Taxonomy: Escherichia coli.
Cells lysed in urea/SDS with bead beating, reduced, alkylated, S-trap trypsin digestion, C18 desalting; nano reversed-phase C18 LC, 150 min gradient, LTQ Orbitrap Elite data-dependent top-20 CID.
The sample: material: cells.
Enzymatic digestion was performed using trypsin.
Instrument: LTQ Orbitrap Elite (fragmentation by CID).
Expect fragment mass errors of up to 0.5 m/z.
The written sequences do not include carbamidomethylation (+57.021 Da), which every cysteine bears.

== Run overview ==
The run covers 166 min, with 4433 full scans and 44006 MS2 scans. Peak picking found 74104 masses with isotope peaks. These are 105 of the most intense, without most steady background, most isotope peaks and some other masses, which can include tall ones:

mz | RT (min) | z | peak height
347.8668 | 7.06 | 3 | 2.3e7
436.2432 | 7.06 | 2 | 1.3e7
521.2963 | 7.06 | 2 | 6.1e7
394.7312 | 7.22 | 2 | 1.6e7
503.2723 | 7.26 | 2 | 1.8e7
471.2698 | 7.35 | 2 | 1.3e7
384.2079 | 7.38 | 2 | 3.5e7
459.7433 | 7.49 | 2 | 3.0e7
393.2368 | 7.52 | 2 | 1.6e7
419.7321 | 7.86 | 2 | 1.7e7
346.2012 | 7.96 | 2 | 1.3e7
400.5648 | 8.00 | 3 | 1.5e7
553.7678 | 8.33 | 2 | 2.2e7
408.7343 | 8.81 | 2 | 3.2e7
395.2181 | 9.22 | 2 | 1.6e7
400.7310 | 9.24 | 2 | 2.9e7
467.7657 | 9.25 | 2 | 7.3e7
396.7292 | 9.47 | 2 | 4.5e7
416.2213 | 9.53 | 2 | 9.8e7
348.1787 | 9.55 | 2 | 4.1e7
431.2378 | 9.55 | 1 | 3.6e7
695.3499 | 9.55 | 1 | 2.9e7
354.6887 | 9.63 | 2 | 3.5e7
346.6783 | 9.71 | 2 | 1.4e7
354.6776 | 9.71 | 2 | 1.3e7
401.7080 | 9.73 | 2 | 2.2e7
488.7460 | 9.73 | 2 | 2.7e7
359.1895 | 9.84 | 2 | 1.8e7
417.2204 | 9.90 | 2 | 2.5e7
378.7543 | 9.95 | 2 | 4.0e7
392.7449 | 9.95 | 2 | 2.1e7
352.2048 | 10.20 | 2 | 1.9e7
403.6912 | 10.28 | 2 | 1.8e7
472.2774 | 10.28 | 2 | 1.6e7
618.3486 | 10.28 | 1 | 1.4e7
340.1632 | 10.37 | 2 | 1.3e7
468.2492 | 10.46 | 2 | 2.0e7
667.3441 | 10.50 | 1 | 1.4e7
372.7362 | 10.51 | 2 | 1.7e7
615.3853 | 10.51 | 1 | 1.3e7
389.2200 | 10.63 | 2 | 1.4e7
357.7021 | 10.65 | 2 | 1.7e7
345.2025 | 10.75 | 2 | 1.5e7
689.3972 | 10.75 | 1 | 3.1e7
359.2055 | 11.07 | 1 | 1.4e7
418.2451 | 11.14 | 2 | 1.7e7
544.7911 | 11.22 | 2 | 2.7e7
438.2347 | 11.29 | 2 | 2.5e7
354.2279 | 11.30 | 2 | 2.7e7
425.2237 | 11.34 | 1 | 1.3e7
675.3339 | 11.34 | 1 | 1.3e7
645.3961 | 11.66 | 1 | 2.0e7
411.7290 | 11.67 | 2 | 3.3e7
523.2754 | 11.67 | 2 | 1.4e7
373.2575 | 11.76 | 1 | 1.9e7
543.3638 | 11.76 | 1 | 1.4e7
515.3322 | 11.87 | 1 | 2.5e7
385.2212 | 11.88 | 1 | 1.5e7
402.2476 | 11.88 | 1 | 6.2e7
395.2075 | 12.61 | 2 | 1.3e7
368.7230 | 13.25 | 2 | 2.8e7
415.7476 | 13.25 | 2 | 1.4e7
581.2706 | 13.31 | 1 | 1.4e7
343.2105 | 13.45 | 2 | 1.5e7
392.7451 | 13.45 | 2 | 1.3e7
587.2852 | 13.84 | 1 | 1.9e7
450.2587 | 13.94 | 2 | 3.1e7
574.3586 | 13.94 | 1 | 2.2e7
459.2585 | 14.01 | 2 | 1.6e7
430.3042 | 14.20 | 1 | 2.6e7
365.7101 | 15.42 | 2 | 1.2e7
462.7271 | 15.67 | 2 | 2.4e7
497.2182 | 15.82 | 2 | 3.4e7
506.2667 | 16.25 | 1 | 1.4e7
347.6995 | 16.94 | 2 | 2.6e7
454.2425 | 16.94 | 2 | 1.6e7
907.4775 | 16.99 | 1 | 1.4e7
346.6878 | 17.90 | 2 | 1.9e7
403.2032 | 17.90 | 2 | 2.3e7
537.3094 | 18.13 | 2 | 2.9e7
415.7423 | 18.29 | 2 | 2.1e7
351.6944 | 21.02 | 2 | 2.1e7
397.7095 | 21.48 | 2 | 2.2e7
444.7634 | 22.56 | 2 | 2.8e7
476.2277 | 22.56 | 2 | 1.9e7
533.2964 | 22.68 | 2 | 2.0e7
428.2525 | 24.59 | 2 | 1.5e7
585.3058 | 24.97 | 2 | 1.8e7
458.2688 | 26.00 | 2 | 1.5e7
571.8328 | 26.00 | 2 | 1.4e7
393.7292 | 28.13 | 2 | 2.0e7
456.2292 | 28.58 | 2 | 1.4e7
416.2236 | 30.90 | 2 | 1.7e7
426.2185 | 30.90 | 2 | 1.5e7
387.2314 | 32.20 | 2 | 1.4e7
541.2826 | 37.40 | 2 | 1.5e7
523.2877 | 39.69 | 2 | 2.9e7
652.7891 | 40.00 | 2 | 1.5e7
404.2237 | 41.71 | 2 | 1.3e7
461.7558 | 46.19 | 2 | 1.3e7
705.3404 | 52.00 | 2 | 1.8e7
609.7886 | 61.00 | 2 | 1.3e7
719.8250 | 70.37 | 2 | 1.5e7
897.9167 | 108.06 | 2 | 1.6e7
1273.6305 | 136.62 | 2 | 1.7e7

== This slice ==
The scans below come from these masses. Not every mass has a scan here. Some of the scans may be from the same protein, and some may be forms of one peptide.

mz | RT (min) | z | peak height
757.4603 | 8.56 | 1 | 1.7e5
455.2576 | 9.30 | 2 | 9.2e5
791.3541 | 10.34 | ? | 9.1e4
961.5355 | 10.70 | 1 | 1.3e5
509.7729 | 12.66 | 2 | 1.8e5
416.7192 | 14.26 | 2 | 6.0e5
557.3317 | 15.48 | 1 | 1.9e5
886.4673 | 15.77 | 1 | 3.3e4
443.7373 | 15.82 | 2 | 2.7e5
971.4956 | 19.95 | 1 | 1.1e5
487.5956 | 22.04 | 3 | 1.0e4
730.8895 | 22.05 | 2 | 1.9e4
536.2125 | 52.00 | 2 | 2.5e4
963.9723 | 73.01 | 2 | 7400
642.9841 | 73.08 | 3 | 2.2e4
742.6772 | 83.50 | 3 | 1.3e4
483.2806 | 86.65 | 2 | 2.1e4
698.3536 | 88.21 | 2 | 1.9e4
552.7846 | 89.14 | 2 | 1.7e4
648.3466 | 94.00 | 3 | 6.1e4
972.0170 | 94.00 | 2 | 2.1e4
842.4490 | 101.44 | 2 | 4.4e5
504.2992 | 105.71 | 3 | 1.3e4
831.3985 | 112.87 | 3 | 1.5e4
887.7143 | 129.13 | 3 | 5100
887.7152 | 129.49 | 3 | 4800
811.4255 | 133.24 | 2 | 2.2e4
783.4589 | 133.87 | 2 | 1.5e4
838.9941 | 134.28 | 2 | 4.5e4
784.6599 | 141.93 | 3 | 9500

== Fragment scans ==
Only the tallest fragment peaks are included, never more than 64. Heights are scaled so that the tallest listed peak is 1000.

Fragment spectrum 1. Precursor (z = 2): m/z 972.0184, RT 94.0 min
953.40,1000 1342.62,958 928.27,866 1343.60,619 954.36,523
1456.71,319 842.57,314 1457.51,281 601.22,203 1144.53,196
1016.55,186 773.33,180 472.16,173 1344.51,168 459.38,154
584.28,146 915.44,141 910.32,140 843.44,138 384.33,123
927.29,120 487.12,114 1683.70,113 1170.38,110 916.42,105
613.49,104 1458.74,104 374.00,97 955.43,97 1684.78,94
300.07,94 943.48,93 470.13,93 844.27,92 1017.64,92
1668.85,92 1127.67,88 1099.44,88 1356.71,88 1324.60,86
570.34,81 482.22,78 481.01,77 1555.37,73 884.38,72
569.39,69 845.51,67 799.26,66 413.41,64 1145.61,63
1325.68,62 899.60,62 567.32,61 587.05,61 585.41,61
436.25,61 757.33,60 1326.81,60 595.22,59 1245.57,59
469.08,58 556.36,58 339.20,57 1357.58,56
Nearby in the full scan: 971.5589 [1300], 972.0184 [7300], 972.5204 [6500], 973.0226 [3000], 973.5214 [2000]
Hits:
- MKNINPTQTAAWQALQK (99%)
Peaks accounted for: [(773.33, "y6"), (915.44, "y8"), (1016.55, "y9"), (1144.53, "y10"), (1245.57, "y11"), (1342.62, "y12"), (1456.71, "y13"), (1683.70, "y15"), (842.57, "y15++"), (374.00, "b3"), (487.12, "b4"), (601.22, "b5"), (799.26, "b7"), (927.29, "b8"), (1099.44, "b10"), (1170.38, "b11"), (1356.71, "b12"), (1668.85, "b15"), (569.39, "y5-H2O"), (1324.60, "y12-H2O"), (469.08, "b4-H2O"), (470.13, "b4-NH3"), (584.28, "b5-NH3"), (910.32, "b8-NH3"), (585.41, "b5-NH3 isotope"), (916.42, "y8 isotope"), (1017.64, "y9 isotope"), (1145.61, "y10 isotope"), (1343.60, "y12 isotope"), (1357.58, "b12 isotope"), (1457.51, "y13 isotope"), (1684.78, "y15 isotope")]

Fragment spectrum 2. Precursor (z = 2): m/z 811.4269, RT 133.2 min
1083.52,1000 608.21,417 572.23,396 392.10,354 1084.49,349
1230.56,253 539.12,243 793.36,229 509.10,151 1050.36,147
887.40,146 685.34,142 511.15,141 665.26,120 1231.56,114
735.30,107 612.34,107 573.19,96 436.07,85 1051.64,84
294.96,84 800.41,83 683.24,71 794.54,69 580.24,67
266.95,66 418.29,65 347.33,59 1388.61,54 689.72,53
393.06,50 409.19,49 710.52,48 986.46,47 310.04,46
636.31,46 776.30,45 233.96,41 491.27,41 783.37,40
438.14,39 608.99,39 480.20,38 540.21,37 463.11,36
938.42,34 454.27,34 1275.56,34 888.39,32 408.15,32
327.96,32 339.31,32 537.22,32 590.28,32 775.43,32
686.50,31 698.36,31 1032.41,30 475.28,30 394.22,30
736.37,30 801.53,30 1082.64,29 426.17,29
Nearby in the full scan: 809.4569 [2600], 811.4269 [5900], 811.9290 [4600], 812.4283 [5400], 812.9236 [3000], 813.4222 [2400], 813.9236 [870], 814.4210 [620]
Hits:
- MLM(+15.99)FPVSDLPQLSK (60%)
- M(+15.99)LMFPVSDLPQLSK (40%)
Fragments explained for the leading candidate: [(233.96, "y2"), (475.28, "y4"), (572.23, "y5"), (685.34, "y6"), (800.41, "y7"), (887.40, "y8"), (986.46, "y9"), (1083.52, "y10"), (1230.56, "y11"), (392.10, "b3"), (539.12, "b4"), (636.31, "b5"), (735.30, "b6"), (1050.36, "b9"), (1275.56, "b11"), (1388.61, "b12"), (783.37, "y7-NH3"), (1032.41, "b9-H2O"), (511.15, "a4"), (608.21, "a5"), (393.06, "b3 isotope"), (540.21, "b4 isotope"), (573.19, "y5 isotope"), (686.50, "y6 isotope"), (736.37, "b6 isotope"), (801.53, "y7 isotope"), (888.39, "y8 isotope"), (1084.49, "y10 isotope"), (1231.56, "y11 isotope")]

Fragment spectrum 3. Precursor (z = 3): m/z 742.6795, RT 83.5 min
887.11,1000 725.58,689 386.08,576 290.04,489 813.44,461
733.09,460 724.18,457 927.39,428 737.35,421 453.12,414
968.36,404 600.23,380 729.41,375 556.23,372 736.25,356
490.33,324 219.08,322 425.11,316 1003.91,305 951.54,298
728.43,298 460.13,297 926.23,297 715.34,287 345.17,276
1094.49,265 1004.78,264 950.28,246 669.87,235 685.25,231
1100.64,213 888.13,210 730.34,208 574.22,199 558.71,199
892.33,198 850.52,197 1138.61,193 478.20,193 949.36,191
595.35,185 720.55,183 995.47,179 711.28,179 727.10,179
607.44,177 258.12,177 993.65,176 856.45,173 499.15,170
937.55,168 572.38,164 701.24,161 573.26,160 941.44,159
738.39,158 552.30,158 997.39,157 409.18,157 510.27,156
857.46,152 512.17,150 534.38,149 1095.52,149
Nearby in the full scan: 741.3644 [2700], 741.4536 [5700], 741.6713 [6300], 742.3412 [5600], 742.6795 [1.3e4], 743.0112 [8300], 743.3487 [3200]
Hits:
- FAAYFQQGNMESNGKYVDR selected as M+1 (99%)
Peaks accounted for: [(552.30, "y4"), (737.35, "y6"), (534.38, "y9++"), (685.25, "y12++"), (813.44, "y14++"), (887.11, "y15++"), (1003.91, "y17++"), (669.87, "y17+++"), (219.08, "b2"), (453.12, "b4"), (600.23, "b5"), (728.43, "b6"), (856.45, "b7"), (711.28, "b6-NH3"), (290.04, "y2 or b3"), (968.36, "y16++ or b17++"), (738.39, "y6 isotope")]

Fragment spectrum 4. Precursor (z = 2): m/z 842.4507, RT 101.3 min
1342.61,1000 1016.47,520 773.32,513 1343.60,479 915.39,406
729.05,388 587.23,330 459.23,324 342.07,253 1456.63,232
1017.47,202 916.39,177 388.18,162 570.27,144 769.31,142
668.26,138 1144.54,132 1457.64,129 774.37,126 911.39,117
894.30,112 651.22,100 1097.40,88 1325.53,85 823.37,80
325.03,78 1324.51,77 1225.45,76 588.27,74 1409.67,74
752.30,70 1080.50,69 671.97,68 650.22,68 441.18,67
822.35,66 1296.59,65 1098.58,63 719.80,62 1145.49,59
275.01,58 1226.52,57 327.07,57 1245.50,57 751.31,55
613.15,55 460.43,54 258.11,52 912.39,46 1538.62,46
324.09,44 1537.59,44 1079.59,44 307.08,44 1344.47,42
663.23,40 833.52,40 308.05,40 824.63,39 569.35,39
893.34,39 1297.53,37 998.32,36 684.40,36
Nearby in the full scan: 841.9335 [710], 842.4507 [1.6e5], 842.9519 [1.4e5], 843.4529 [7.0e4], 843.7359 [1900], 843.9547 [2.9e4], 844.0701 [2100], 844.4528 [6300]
Relative to scan 1, this peptide measures about 259.14 Da lighter. The peaks in common include scan 1's y6, y8, y9, y10, y11, y12 and y13. Moved by the same mass: that scan's b5 to 342.07 (b3 here), b8 to 668.26 (b6 here), b11 to 911.39 (b9 here), b12 to 1097.40 (b10 here), b15 to 1409.67 (b13 here).
Hits:
- NINPTQTAAWQALQK (99%)
Peaks accounted for: [(275.01, "y2"), (388.18, "y3"), (459.23, "y4"), (587.23, "y5"), (773.32, "y6"), (915.39, "y8"), (1016.47, "y9"), (1144.54, "y10"), (1245.50, "y11"), (1342.61, "y12"), (671.97, "y12++"), (1456.63, "y13"), (729.05, "y13++"), (342.07, "b3"), (668.26, "b6"), (769.31, "b7"), (911.39, "b9"), (1097.40, "b10"), (1225.45, "b11"), (1296.59, "b12"), (1409.67, "b13"), (1537.59, "b14"), (258.11, "y2-NH3"), (441.18, "y4-H2O"), (569.35, "y5-H2O"), (570.27, "y5-NH3"), (1325.53, "y12-NH3"), (719.80, "y13-H2O++"), (324.09, "b3-H2O"), (325.03, "b3-NH3"), (650.22, "b6-H2O"), (651.22, "b6-NH3"), (751.31, "b7-H2O"), (752.30, "b7-NH3"), (822.35, "b8-H2O"), (823.37, "b8-NH3"), (893.34, "b9-H2O"), (894.30, "b9-NH3"), (1080.50, "b10-NH3"), (833.52, "p-H2O++"), (588.27, "y5 isotope"), (774.37, "y6 isotope"), (912.39, "b9 isotope"), (916.39, "y8 isotope"), (1017.47, "y9 isotope"), (1098.58, "b10 isotope"), (1145.49, "y10 isotope"), (1226.52, "b11 isotope"), (1297.53, "b12 isotope"), (1343.60, "y12 isotope"), (1457.64, "y13 isotope"), (1538.62, "b14 isotope")]

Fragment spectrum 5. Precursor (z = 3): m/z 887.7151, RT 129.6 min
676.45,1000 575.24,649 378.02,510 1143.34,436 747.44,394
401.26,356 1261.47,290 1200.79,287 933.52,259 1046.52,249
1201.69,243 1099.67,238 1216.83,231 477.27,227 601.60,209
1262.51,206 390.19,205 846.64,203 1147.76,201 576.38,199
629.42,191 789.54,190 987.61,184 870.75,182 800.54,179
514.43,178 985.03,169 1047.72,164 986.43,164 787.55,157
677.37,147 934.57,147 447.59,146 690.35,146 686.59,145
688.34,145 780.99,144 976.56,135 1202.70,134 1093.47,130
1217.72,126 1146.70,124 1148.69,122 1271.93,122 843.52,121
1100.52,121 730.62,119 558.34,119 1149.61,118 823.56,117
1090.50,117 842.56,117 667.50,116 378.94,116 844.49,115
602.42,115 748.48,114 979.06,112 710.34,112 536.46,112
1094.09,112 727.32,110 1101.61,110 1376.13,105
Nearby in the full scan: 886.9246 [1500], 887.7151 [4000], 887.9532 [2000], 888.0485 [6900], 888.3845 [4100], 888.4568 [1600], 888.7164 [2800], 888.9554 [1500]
Hits:
- M(+15.99)VMVSEFFNEDDPDFDHSLDQK (55%)
- MVM(+15.99)VSEFFNEDDPDFDHSLDQK (35%)
Fragments explained for the leading candidate: [(390.19, "y3"), (727.32, "y6"), (842.56, "y7"), (780.99, "y13++"), (985.03, "y16++"), (378.02, "b3"), (477.27, "b4"), (987.61, "b8"), (710.34, "y6-NH3"), (378.94, "b3 isotope")]

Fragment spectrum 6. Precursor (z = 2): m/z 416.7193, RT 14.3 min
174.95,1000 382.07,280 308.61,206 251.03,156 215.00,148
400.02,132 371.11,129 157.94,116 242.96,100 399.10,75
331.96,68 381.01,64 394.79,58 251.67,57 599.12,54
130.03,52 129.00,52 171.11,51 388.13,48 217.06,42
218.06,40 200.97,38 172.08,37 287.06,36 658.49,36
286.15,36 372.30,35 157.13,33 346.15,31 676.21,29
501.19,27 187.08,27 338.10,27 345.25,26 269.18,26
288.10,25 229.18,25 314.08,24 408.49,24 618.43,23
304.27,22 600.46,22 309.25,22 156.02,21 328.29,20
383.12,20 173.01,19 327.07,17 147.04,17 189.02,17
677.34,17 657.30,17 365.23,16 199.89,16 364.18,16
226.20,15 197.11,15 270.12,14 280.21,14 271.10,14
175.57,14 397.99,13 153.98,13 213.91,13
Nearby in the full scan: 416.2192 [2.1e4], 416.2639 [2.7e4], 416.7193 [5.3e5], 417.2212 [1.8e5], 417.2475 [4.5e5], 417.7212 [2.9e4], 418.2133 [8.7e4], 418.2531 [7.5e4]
Hits: no peptide assigned

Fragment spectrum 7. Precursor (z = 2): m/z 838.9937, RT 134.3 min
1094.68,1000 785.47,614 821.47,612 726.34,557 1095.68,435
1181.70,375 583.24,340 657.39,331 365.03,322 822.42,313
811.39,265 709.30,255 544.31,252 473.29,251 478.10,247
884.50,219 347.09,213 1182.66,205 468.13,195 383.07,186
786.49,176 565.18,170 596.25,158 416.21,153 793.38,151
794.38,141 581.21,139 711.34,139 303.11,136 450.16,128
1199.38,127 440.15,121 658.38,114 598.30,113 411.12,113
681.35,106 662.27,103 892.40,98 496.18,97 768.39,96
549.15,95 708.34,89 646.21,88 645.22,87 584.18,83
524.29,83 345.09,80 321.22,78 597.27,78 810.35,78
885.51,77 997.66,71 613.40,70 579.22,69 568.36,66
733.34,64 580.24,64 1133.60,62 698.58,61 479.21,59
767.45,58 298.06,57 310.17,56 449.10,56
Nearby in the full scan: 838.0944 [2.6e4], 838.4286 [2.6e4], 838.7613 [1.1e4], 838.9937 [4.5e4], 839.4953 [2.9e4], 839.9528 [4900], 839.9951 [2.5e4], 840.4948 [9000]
Hits:
- (-17.03)-QPSSLSPLVQLAGIRK (99%)
Peaks accounted for: [(303.11, "y2"), (416.21, "y3"), (473.29, "y4"), (544.31, "y5"), (657.39, "y6"), (785.47, "y7"), (884.50, "y8"), (997.66, "y9"), (1094.68, "y10"), (1181.70, "y11"), (383.07, "b4"), (496.18, "b5"), (583.24, "b6"), (793.38, "b8"), (892.40, "b9"), (1133.60, "b11"), (767.45, "y7-H2O"), (768.39, "y7-NH3"), (365.03, "b4-H2O"), (565.18, "b6-H2O"), (662.27, "b7-H2O"), (468.13, "a5"), (584.18, "b6 isotope"), (658.38, "y6 isotope"), (786.49, "y7 isotope"), (885.51, "y8 isotope"), (1095.68, "y10 isotope"), (1182.66, "y11 isotope")]

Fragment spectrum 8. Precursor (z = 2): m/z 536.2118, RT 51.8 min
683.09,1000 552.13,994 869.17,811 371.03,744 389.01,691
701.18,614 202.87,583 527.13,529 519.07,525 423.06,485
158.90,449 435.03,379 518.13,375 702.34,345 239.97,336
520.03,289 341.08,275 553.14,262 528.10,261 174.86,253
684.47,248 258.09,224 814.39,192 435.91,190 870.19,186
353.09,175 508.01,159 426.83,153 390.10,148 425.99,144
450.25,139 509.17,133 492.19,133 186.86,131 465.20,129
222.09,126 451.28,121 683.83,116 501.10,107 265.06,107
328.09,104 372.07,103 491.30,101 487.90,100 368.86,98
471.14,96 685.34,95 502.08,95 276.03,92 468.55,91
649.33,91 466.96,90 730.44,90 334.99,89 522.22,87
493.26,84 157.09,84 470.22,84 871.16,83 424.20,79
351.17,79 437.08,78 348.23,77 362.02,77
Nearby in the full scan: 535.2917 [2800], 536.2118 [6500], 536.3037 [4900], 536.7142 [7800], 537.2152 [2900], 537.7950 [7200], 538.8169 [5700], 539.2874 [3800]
Hits:
- SDWMEM(+15.99)EK (99%)
Peaks accounted for: [(276.03, "y2"), (423.06, "y3"), (552.13, "y4"), (683.09, "y5"), (869.17, "y6"), (435.03, "y6++"), (202.87, "b2"), (389.01, "b3"), (371.03, "b3-H2O"), (174.86, "a2"), (527.13, "p-H2O++"), (158.90, "imm. W"), (372.07, "b3-H2O isotope"), (390.10, "b3 isotope"), (424.20, "y3 isotope"), (553.14, "y4 isotope"), (870.19, "y6 isotope")]

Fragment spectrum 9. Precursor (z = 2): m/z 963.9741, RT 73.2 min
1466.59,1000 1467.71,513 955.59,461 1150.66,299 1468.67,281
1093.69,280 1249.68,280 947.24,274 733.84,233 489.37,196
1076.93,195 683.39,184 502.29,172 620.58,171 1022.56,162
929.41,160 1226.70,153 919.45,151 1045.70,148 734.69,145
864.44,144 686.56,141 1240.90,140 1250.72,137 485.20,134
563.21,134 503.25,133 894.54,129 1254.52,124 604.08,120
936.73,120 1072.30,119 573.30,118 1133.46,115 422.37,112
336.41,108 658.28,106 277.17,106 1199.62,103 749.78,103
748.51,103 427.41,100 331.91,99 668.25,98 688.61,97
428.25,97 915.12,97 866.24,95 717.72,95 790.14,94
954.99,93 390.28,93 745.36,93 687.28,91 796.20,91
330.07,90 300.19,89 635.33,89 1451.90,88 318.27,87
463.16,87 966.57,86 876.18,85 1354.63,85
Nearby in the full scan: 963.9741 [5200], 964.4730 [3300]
Hits:
- EAMEPEFKTYQQQVAK (90%)
Peaks accounted for: [(573.30, "y5"), (864.44, "y7"), (1093.69, "y9"), (1240.90, "y10"), (1466.59, "y12"), (687.28, "b6"), (1226.70, "b10"), (1354.63, "b11"), (300.19, "y3-NH3"), (427.41, "y4-H2O"), (683.39, "y6-H2O"), (954.99, "p-H2O++"), (1467.71, "y12 isotope")]

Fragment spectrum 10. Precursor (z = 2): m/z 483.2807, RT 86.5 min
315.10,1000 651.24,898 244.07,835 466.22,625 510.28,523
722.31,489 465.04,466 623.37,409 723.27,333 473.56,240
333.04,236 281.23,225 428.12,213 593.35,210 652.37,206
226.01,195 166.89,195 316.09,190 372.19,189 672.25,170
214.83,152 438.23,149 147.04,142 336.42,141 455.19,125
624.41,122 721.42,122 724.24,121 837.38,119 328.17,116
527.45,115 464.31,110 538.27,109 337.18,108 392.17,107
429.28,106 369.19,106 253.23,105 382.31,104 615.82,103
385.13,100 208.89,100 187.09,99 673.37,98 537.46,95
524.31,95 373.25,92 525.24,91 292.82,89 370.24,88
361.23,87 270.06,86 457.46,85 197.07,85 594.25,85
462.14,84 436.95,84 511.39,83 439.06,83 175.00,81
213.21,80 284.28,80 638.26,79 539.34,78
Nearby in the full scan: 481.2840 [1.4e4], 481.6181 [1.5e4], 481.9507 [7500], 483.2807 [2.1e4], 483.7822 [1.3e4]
Hits:
- QAKEHKPK (90%)
Peaks accounted for: [(147.04, "y1"), (244.07, "y2"), (372.19, "y3"), (638.26, "y5"), (837.38, "y7"), (328.17, "b3"), (722.31, "b6"), (226.01, "y2-H2O")]

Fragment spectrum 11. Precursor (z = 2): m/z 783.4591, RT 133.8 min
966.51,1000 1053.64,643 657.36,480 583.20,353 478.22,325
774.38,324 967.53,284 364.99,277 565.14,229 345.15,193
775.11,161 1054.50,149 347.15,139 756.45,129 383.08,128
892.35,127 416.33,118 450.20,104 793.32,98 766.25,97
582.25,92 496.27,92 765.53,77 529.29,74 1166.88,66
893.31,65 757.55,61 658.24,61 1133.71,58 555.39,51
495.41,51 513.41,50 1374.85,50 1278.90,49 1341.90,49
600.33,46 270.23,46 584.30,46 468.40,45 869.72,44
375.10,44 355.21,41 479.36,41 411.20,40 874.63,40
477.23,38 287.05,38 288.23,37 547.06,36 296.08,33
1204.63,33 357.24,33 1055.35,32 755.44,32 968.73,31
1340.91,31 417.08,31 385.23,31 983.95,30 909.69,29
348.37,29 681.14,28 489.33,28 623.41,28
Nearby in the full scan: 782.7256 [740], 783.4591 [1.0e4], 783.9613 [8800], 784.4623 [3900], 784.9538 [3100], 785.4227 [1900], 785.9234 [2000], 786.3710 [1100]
Hits:
- QPSSLSPLVQLAGIR (99%)
Peaks accounted for: [(345.15, "y3"), (416.33, "y4"), (529.29, "y5"), (657.36, "y6"), (756.45, "y7"), (966.51, "y9"), (1053.64, "y10"), (1340.91, "y13"), (600.33, "b6"), (270.23, "y2-H2O"), (296.08, "b3-NH3"), (383.08, "b4-NH3"), (496.27, "b5-NH3"), (582.25, "b6-H2O"), (583.20, "b6-NH3"), (793.32, "b8-NH3"), (892.35, "b9-NH3"), (1133.71, "b11-NH3"), (1204.63, "b12-NH3"), (1374.85, "b14-NH3"), (774.38, "p-H2O++"), (584.30, "b6-NH3 isotope"), (658.24, "y6 isotope"), (757.55, "y7 isotope"), (893.31, "b9-NH3 isotope"), (967.53, "y9 isotope"), (1054.50, "y10 isotope")]

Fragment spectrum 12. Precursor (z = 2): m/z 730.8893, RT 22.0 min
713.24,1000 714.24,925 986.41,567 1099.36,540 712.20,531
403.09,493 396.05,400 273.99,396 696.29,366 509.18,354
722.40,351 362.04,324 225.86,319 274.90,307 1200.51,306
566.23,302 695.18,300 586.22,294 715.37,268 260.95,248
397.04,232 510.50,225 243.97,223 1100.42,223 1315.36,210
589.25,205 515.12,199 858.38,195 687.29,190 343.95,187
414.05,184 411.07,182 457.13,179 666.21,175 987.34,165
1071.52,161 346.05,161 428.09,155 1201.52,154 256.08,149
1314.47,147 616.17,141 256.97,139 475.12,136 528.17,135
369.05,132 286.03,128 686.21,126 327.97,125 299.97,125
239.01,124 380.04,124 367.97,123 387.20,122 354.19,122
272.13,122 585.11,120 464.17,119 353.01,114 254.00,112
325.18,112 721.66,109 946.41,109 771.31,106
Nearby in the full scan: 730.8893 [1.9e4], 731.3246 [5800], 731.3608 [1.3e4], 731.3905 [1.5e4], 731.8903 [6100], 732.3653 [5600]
Hits:
- RVMQAQGSQLTNK (99%)
Peaks accounted for: [(260.95, "y2"), (362.04, "y3"), (475.12, "y4"), (946.41, "y9"), (256.08, "b2"), (387.20, "b3"), (515.12, "b4"), (586.22, "b5"), (771.31, "b7"), (858.38, "b8"), (986.41, "b9"), (1099.36, "b10"), (1200.51, "b11"), (1314.47, "b12"), (243.97, "y2-NH3"), (457.13, "y4-H2O"), (239.01, "b2-NH3"), (369.05, "b3-H2O"), (696.29, "b6-H2O"), (721.66, "p-H2O++"), (987.34, "b9 isotope"), (1100.42, "b10 isotope"), (1201.52, "b11 isotope")]

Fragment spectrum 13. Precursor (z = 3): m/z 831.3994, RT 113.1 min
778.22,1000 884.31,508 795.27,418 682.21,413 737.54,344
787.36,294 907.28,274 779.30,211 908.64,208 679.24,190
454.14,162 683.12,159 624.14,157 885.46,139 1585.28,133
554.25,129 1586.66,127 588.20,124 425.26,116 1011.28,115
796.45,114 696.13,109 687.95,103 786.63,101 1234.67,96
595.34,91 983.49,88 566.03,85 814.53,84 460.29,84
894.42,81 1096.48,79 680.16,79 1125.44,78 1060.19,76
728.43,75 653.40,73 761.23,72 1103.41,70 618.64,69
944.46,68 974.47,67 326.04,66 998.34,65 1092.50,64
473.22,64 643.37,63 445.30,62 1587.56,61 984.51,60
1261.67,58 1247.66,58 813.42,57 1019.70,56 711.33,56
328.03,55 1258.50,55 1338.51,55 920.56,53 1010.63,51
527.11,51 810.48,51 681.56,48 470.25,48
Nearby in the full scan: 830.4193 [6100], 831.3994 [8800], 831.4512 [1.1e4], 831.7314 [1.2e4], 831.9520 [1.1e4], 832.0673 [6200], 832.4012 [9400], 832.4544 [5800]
Hits:
- YPLVDGQGNWGAPDDPKSFAAMR (99%)
Peaks accounted for: [(595.34, "y5"), (682.21, "y6"), (810.48, "y7"), (907.28, "y8"), (454.14, "y8++"), (1234.67, "y11"), (653.40, "y12++"), (1010.63, "y19++"), (1060.19, "y20++"), (473.22, "b4"), (588.20, "b5"), (1258.50, "b12"), (813.42, "b8-NH3"), (1338.51, "b13-NH3"), (683.12, "y6 isotope")]

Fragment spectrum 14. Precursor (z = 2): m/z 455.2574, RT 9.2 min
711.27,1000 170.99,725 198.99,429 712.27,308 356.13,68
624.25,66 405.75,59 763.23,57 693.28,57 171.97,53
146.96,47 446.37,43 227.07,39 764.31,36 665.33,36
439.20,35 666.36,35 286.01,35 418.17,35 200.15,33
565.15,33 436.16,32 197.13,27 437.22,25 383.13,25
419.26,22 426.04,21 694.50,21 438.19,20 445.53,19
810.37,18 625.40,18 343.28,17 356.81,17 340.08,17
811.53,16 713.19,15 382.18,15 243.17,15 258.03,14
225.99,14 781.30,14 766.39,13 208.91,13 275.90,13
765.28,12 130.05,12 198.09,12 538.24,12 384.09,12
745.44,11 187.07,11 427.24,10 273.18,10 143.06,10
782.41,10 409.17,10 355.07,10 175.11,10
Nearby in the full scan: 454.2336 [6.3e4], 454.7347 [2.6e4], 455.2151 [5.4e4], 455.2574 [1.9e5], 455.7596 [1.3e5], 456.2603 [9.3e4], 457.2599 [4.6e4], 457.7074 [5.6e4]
Hits:
- VVSGKYEK (99%)
Peaks accounted for: [(146.96, "y1"), (439.20, "y3"), (624.25, "y5"), (711.27, "y6"), (356.13, "y6++"), (405.75, "y7++"), (198.99, "b2"), (286.01, "b3"), (763.23, "b7"), (693.28, "y6-H2O"), (170.99, "a2"), (625.40, "y5 isotope"), (712.27, "y6 isotope"), (764.31, "b7 isotope")]

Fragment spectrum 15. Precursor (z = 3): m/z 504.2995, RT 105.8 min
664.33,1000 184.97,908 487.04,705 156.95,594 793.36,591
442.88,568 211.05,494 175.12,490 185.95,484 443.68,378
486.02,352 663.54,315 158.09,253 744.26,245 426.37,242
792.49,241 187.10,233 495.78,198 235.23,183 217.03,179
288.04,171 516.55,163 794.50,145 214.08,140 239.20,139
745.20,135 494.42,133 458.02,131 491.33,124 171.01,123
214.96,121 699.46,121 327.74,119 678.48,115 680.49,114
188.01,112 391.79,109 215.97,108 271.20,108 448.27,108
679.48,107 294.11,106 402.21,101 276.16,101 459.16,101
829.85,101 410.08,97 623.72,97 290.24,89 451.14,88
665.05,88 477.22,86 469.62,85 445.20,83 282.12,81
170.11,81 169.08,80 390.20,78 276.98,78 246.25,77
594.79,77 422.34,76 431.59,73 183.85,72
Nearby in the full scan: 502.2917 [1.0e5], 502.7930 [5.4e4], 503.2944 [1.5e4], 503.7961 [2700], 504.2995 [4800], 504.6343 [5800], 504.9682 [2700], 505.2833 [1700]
Hits: no reliable match

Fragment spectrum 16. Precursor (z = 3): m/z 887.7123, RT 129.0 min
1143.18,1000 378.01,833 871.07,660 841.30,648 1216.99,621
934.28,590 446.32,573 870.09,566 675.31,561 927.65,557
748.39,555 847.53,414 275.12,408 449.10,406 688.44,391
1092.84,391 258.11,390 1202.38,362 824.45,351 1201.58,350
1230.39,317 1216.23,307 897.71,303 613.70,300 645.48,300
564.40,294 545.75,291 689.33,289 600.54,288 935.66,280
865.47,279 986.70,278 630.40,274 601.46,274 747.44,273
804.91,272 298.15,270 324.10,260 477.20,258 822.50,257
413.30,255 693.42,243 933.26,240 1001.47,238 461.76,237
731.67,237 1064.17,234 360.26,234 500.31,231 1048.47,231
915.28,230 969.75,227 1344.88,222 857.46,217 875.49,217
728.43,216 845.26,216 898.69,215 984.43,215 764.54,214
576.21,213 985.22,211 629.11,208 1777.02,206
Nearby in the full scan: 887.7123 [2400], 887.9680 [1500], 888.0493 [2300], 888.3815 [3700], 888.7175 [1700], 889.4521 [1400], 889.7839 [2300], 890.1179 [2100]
Hits:
- MVM(+15.99)VSEFFNEDDPDFDHSLDQK (60%)
- M(+15.99)VMVSEFFNEDDPDFDHSLDQK (30%)
Fragments explained for the leading candidate: [(275.12, "y2"), (1201.58, "y10"), (1092.84, "y18++"), (1216.23, "y20++"), (378.01, "b3"), (477.20, "b4"), (564.40, "b5"), (693.42, "b6"), (1230.39, "b10"), (675.31, "b6-H2O")]

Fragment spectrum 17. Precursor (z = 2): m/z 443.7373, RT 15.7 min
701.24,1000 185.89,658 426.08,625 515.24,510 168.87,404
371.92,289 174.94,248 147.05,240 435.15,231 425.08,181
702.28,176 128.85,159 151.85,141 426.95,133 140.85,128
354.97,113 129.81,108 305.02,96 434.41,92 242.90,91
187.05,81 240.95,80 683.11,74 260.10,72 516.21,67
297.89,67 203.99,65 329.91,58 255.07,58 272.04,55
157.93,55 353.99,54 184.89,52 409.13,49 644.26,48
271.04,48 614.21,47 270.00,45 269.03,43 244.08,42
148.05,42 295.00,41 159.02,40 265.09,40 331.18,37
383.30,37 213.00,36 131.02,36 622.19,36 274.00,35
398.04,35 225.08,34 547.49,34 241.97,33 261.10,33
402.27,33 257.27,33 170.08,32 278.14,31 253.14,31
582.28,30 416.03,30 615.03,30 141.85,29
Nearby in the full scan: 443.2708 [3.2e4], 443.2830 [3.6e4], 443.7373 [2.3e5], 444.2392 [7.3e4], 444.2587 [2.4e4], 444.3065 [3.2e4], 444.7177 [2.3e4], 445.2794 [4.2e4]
Hits:
- GQGEPLTGK (99%)
Peaks accounted for: [(147.05, "y1"), (203.99, "y2"), (305.02, "y3"), (515.24, "y5"), (644.26, "y6"), (701.24, "y7"), (185.89, "b2"), (242.90, "b3"), (371.92, "b4"), (128.85, "y1-H2O"), (168.87, "b2-NH3"), (225.08, "b3-H2O"), (353.99, "b4-H2O"), (354.97, "b4-NH3"), (157.93, "a2"), (434.41, "p-H2O++"), (516.21, "y5 isotope"), (702.28, "y7 isotope")]

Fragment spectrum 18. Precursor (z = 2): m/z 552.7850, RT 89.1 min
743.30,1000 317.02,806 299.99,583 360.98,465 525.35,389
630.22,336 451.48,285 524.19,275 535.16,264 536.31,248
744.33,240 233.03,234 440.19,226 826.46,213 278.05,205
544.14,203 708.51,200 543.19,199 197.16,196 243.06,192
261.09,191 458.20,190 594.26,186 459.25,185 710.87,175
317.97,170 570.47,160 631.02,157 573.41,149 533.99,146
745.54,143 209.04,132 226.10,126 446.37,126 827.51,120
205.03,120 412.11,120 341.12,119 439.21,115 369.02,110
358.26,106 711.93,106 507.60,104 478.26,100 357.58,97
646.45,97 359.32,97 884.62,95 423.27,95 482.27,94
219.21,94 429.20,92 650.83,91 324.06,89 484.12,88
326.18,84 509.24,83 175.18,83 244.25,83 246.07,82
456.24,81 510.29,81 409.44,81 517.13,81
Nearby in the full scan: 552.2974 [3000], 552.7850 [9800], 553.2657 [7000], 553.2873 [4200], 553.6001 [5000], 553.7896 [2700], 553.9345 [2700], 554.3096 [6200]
Hits: unknown

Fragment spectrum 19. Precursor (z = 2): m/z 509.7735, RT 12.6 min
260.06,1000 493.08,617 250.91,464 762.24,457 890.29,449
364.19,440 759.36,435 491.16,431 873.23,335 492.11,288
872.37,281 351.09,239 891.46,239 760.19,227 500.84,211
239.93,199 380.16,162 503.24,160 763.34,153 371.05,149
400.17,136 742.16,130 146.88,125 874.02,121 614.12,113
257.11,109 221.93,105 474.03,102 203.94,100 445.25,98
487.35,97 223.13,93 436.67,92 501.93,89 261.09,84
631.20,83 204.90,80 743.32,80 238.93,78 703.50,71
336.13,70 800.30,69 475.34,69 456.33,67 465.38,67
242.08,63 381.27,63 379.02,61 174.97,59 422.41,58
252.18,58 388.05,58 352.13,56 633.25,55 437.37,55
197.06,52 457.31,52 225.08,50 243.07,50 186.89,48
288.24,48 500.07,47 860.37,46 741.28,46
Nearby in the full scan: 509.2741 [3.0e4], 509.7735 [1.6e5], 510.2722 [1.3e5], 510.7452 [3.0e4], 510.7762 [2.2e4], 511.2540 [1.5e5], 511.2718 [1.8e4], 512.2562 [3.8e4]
Hits:
- KQMQNELK (99%)
Peaks accounted for: [(146.88, "y1"), (260.06, "y2"), (503.24, "y4"), (252.18, "y4++"), (631.20, "y5"), (762.24, "y6"), (890.29, "y7"), (257.11, "b2"), (388.05, "b3"), (759.36, "b6"), (380.16, "b6++"), (872.37, "b7"), (242.08, "y2-H2O"), (614.12, "y5-NH3"), (238.93, "b2-H2O"), (239.93, "b2-NH3"), (741.28, "b6-H2O"), (742.16, "b6-NH3"), (371.05, "b3-NH3 or y3-H2O"), (436.67, "b7++ or y7-H2O++"), (500.84, "p-H2O++"), (743.32, "b6-NH3 isotope"), (760.19, "b6 isotope"), (763.34, "y6 isotope"), (891.46, "y7 isotope")]

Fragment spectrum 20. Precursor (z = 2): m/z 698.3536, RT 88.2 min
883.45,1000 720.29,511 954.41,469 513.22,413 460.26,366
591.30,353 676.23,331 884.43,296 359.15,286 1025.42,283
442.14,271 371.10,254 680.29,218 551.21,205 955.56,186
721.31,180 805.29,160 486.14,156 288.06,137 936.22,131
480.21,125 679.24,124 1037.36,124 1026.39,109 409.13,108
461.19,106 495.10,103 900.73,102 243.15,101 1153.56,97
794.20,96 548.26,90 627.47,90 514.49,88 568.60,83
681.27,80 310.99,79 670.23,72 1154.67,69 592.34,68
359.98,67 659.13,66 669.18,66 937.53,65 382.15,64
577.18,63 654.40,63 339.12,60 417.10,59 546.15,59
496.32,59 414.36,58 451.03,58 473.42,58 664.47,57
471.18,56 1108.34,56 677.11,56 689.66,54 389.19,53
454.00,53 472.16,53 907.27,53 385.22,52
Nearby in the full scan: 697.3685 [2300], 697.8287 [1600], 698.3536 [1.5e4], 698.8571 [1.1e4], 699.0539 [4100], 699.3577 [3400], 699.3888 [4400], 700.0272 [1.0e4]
Hits:
- LEQAAYEMTALR (99%)
Peaks accounted for: [(288.06, "y2"), (359.15, "y3"), (460.26, "y4"), (591.30, "y5"), (720.29, "y6"), (883.45, "y7"), (954.41, "y8"), (1025.42, "y9"), (1153.56, "y10"), (577.18, "y10++"), (243.15, "b2"), (371.10, "b3"), (442.14, "b4"), (513.22, "b5"), (676.23, "b6"), (805.29, "b7"), (936.22, "b8"), (1037.36, "b9"), (1108.34, "b10"), (495.10, "b5-H2O"), (659.13, "b6-NH3"), (359.98, "y3 isotope"), (461.19, "y4 isotope"), (592.34, "y5 isotope"), (677.11, "b6 isotope"), (721.31, "y6 isotope"), (884.43, "y7 isotope"), (955.56, "y8 isotope"), (1026.39, "y9 isotope"), (1154.67, "y10 isotope")]

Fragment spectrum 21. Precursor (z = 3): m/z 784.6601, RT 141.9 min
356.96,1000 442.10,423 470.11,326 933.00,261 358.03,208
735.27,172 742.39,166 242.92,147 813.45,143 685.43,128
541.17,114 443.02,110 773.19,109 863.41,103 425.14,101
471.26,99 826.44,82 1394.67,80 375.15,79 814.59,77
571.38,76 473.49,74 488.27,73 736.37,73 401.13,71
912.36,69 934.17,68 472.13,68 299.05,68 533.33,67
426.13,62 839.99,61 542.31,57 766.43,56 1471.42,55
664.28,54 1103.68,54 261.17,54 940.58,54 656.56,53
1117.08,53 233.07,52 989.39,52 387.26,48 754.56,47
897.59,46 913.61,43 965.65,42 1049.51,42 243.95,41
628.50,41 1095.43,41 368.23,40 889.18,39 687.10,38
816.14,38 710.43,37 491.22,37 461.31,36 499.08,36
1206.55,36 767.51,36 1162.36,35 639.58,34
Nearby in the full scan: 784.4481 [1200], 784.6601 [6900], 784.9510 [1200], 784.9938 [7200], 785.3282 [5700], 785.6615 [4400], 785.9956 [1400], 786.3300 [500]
Hits:
- EMNIADYDAELWQAMEQEK with a potassium ion in place of a proton (+37.956 Da); the site is not settled (90%)
Peaks accounted for: [(533.33, "y4"), (664.28, "y5"), (735.27, "y6"), (368.23, "y6++"), (863.41, "y7"), (1049.51, "y8"), (897.59, "y14++"), (933.00, "y15++"), (989.39, "y16++"), (261.17, "b2"), (375.15, "b3"), (488.27, "b4"), (387.26, "y3-NH3"), (242.92, "b2-H2O"), (470.11, "b4-H2O"), (541.17, "b5-H2O"), (233.07, "a2"), (356.96, "b6++ or b3-H2O"), (471.26, "b4-H2O isotope")]

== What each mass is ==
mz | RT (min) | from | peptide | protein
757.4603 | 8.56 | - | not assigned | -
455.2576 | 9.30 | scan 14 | VVSGKYEK | prfC
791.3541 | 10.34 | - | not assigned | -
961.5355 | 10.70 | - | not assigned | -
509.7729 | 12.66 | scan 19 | KQMQNELK | potA
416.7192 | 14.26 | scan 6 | not assigned | -
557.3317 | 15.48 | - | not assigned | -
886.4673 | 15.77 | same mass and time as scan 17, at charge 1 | GQGEPLTGK | parC
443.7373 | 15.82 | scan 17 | GQGEPLTGK | parC
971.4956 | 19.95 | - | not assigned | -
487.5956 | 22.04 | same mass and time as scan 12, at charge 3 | RVMQAQGSQLTNK | glyA
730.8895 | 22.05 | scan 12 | RVMQAQGSQLTNK | glyA
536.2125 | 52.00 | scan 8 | SDWMEM(+15.99)EK | prfC
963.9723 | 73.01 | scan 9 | EAMEPEFKTYQQQVAK | glyA
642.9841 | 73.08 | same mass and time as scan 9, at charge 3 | EAMEPEFKTYQQQVAK | glyA
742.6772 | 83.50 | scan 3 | FAAYFQQGNMESNGKYVDR selected as M+1 | pgi
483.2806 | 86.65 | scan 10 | QAKEHKPK | glyA
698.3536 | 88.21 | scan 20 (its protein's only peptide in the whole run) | LEQAAYEMTALR | fic (rests on one peptide)
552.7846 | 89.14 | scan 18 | not assigned | -
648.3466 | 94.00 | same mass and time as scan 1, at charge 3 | MKNINPTQTAAWQALQK | pgi
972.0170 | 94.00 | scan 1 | MKNINPTQTAAWQALQK | pgi
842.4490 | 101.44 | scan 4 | NINPTQTAAWQALQK | pgi
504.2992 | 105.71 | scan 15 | not assigned | -
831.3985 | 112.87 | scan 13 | YPLVDGQGNWGAPDDPKSFAAMR | parC
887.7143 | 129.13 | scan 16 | MVM(+15.99)VSEFFNEDDPDFDHSLDQK (site uncertain) | potA
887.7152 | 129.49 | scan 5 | M(+15.99)VMVSEFFNEDDPDFDHSLDQK (site uncertain) | potA
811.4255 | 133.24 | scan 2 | MLM(+15.99)FPVSDLPQLSK (site uncertain) | parC
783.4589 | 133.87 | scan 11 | QPSSLSPLVQLAGIR | potA
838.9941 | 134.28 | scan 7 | (-17.03)-QPSSLSPLVQLAGIRK | potA
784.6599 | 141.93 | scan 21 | EMNIADYDAELWQAMEQEK with a potassium ion in place of a proton (+37.956 Da); the site is not settled | glyA

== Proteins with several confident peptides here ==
- Scans 1, 3 and 4: 3 peptides of Glucose-6-phosphate isomerase (pgi, P0A6T2). These scans cover residues 1-17 and 345-363 of its 549 residues.
- Scans 2, 13 and 17: 3 peptides of DNA topoisomerase 4 subunit A (parC, P0AFI3). These scans cover residues 97-119, 565-573 and 652-665 of its 752 residues.
- Scans 5, 7, 11, 16 and 19: 4 peptides of Spermidine/putrescine import ATP-binding protein PotA (potA, P69876). These scans cover residues 10-25, 184-191 and 338-359 of its 378 residues.
- Scans 8 and 14: 2 peptides of Peptide chain release factor 3 (prfC, P0A7I6). These scans cover residues 57-64 and 320-327 of its 529 residues.
- Scans 9, 10, 12 and 21: 4 peptides of Serine hydroxymethyltransferase (glyA, Q8XA55). These scans cover residues 5-23, 42-54, 161-168 and 278-293 of its 417 residues.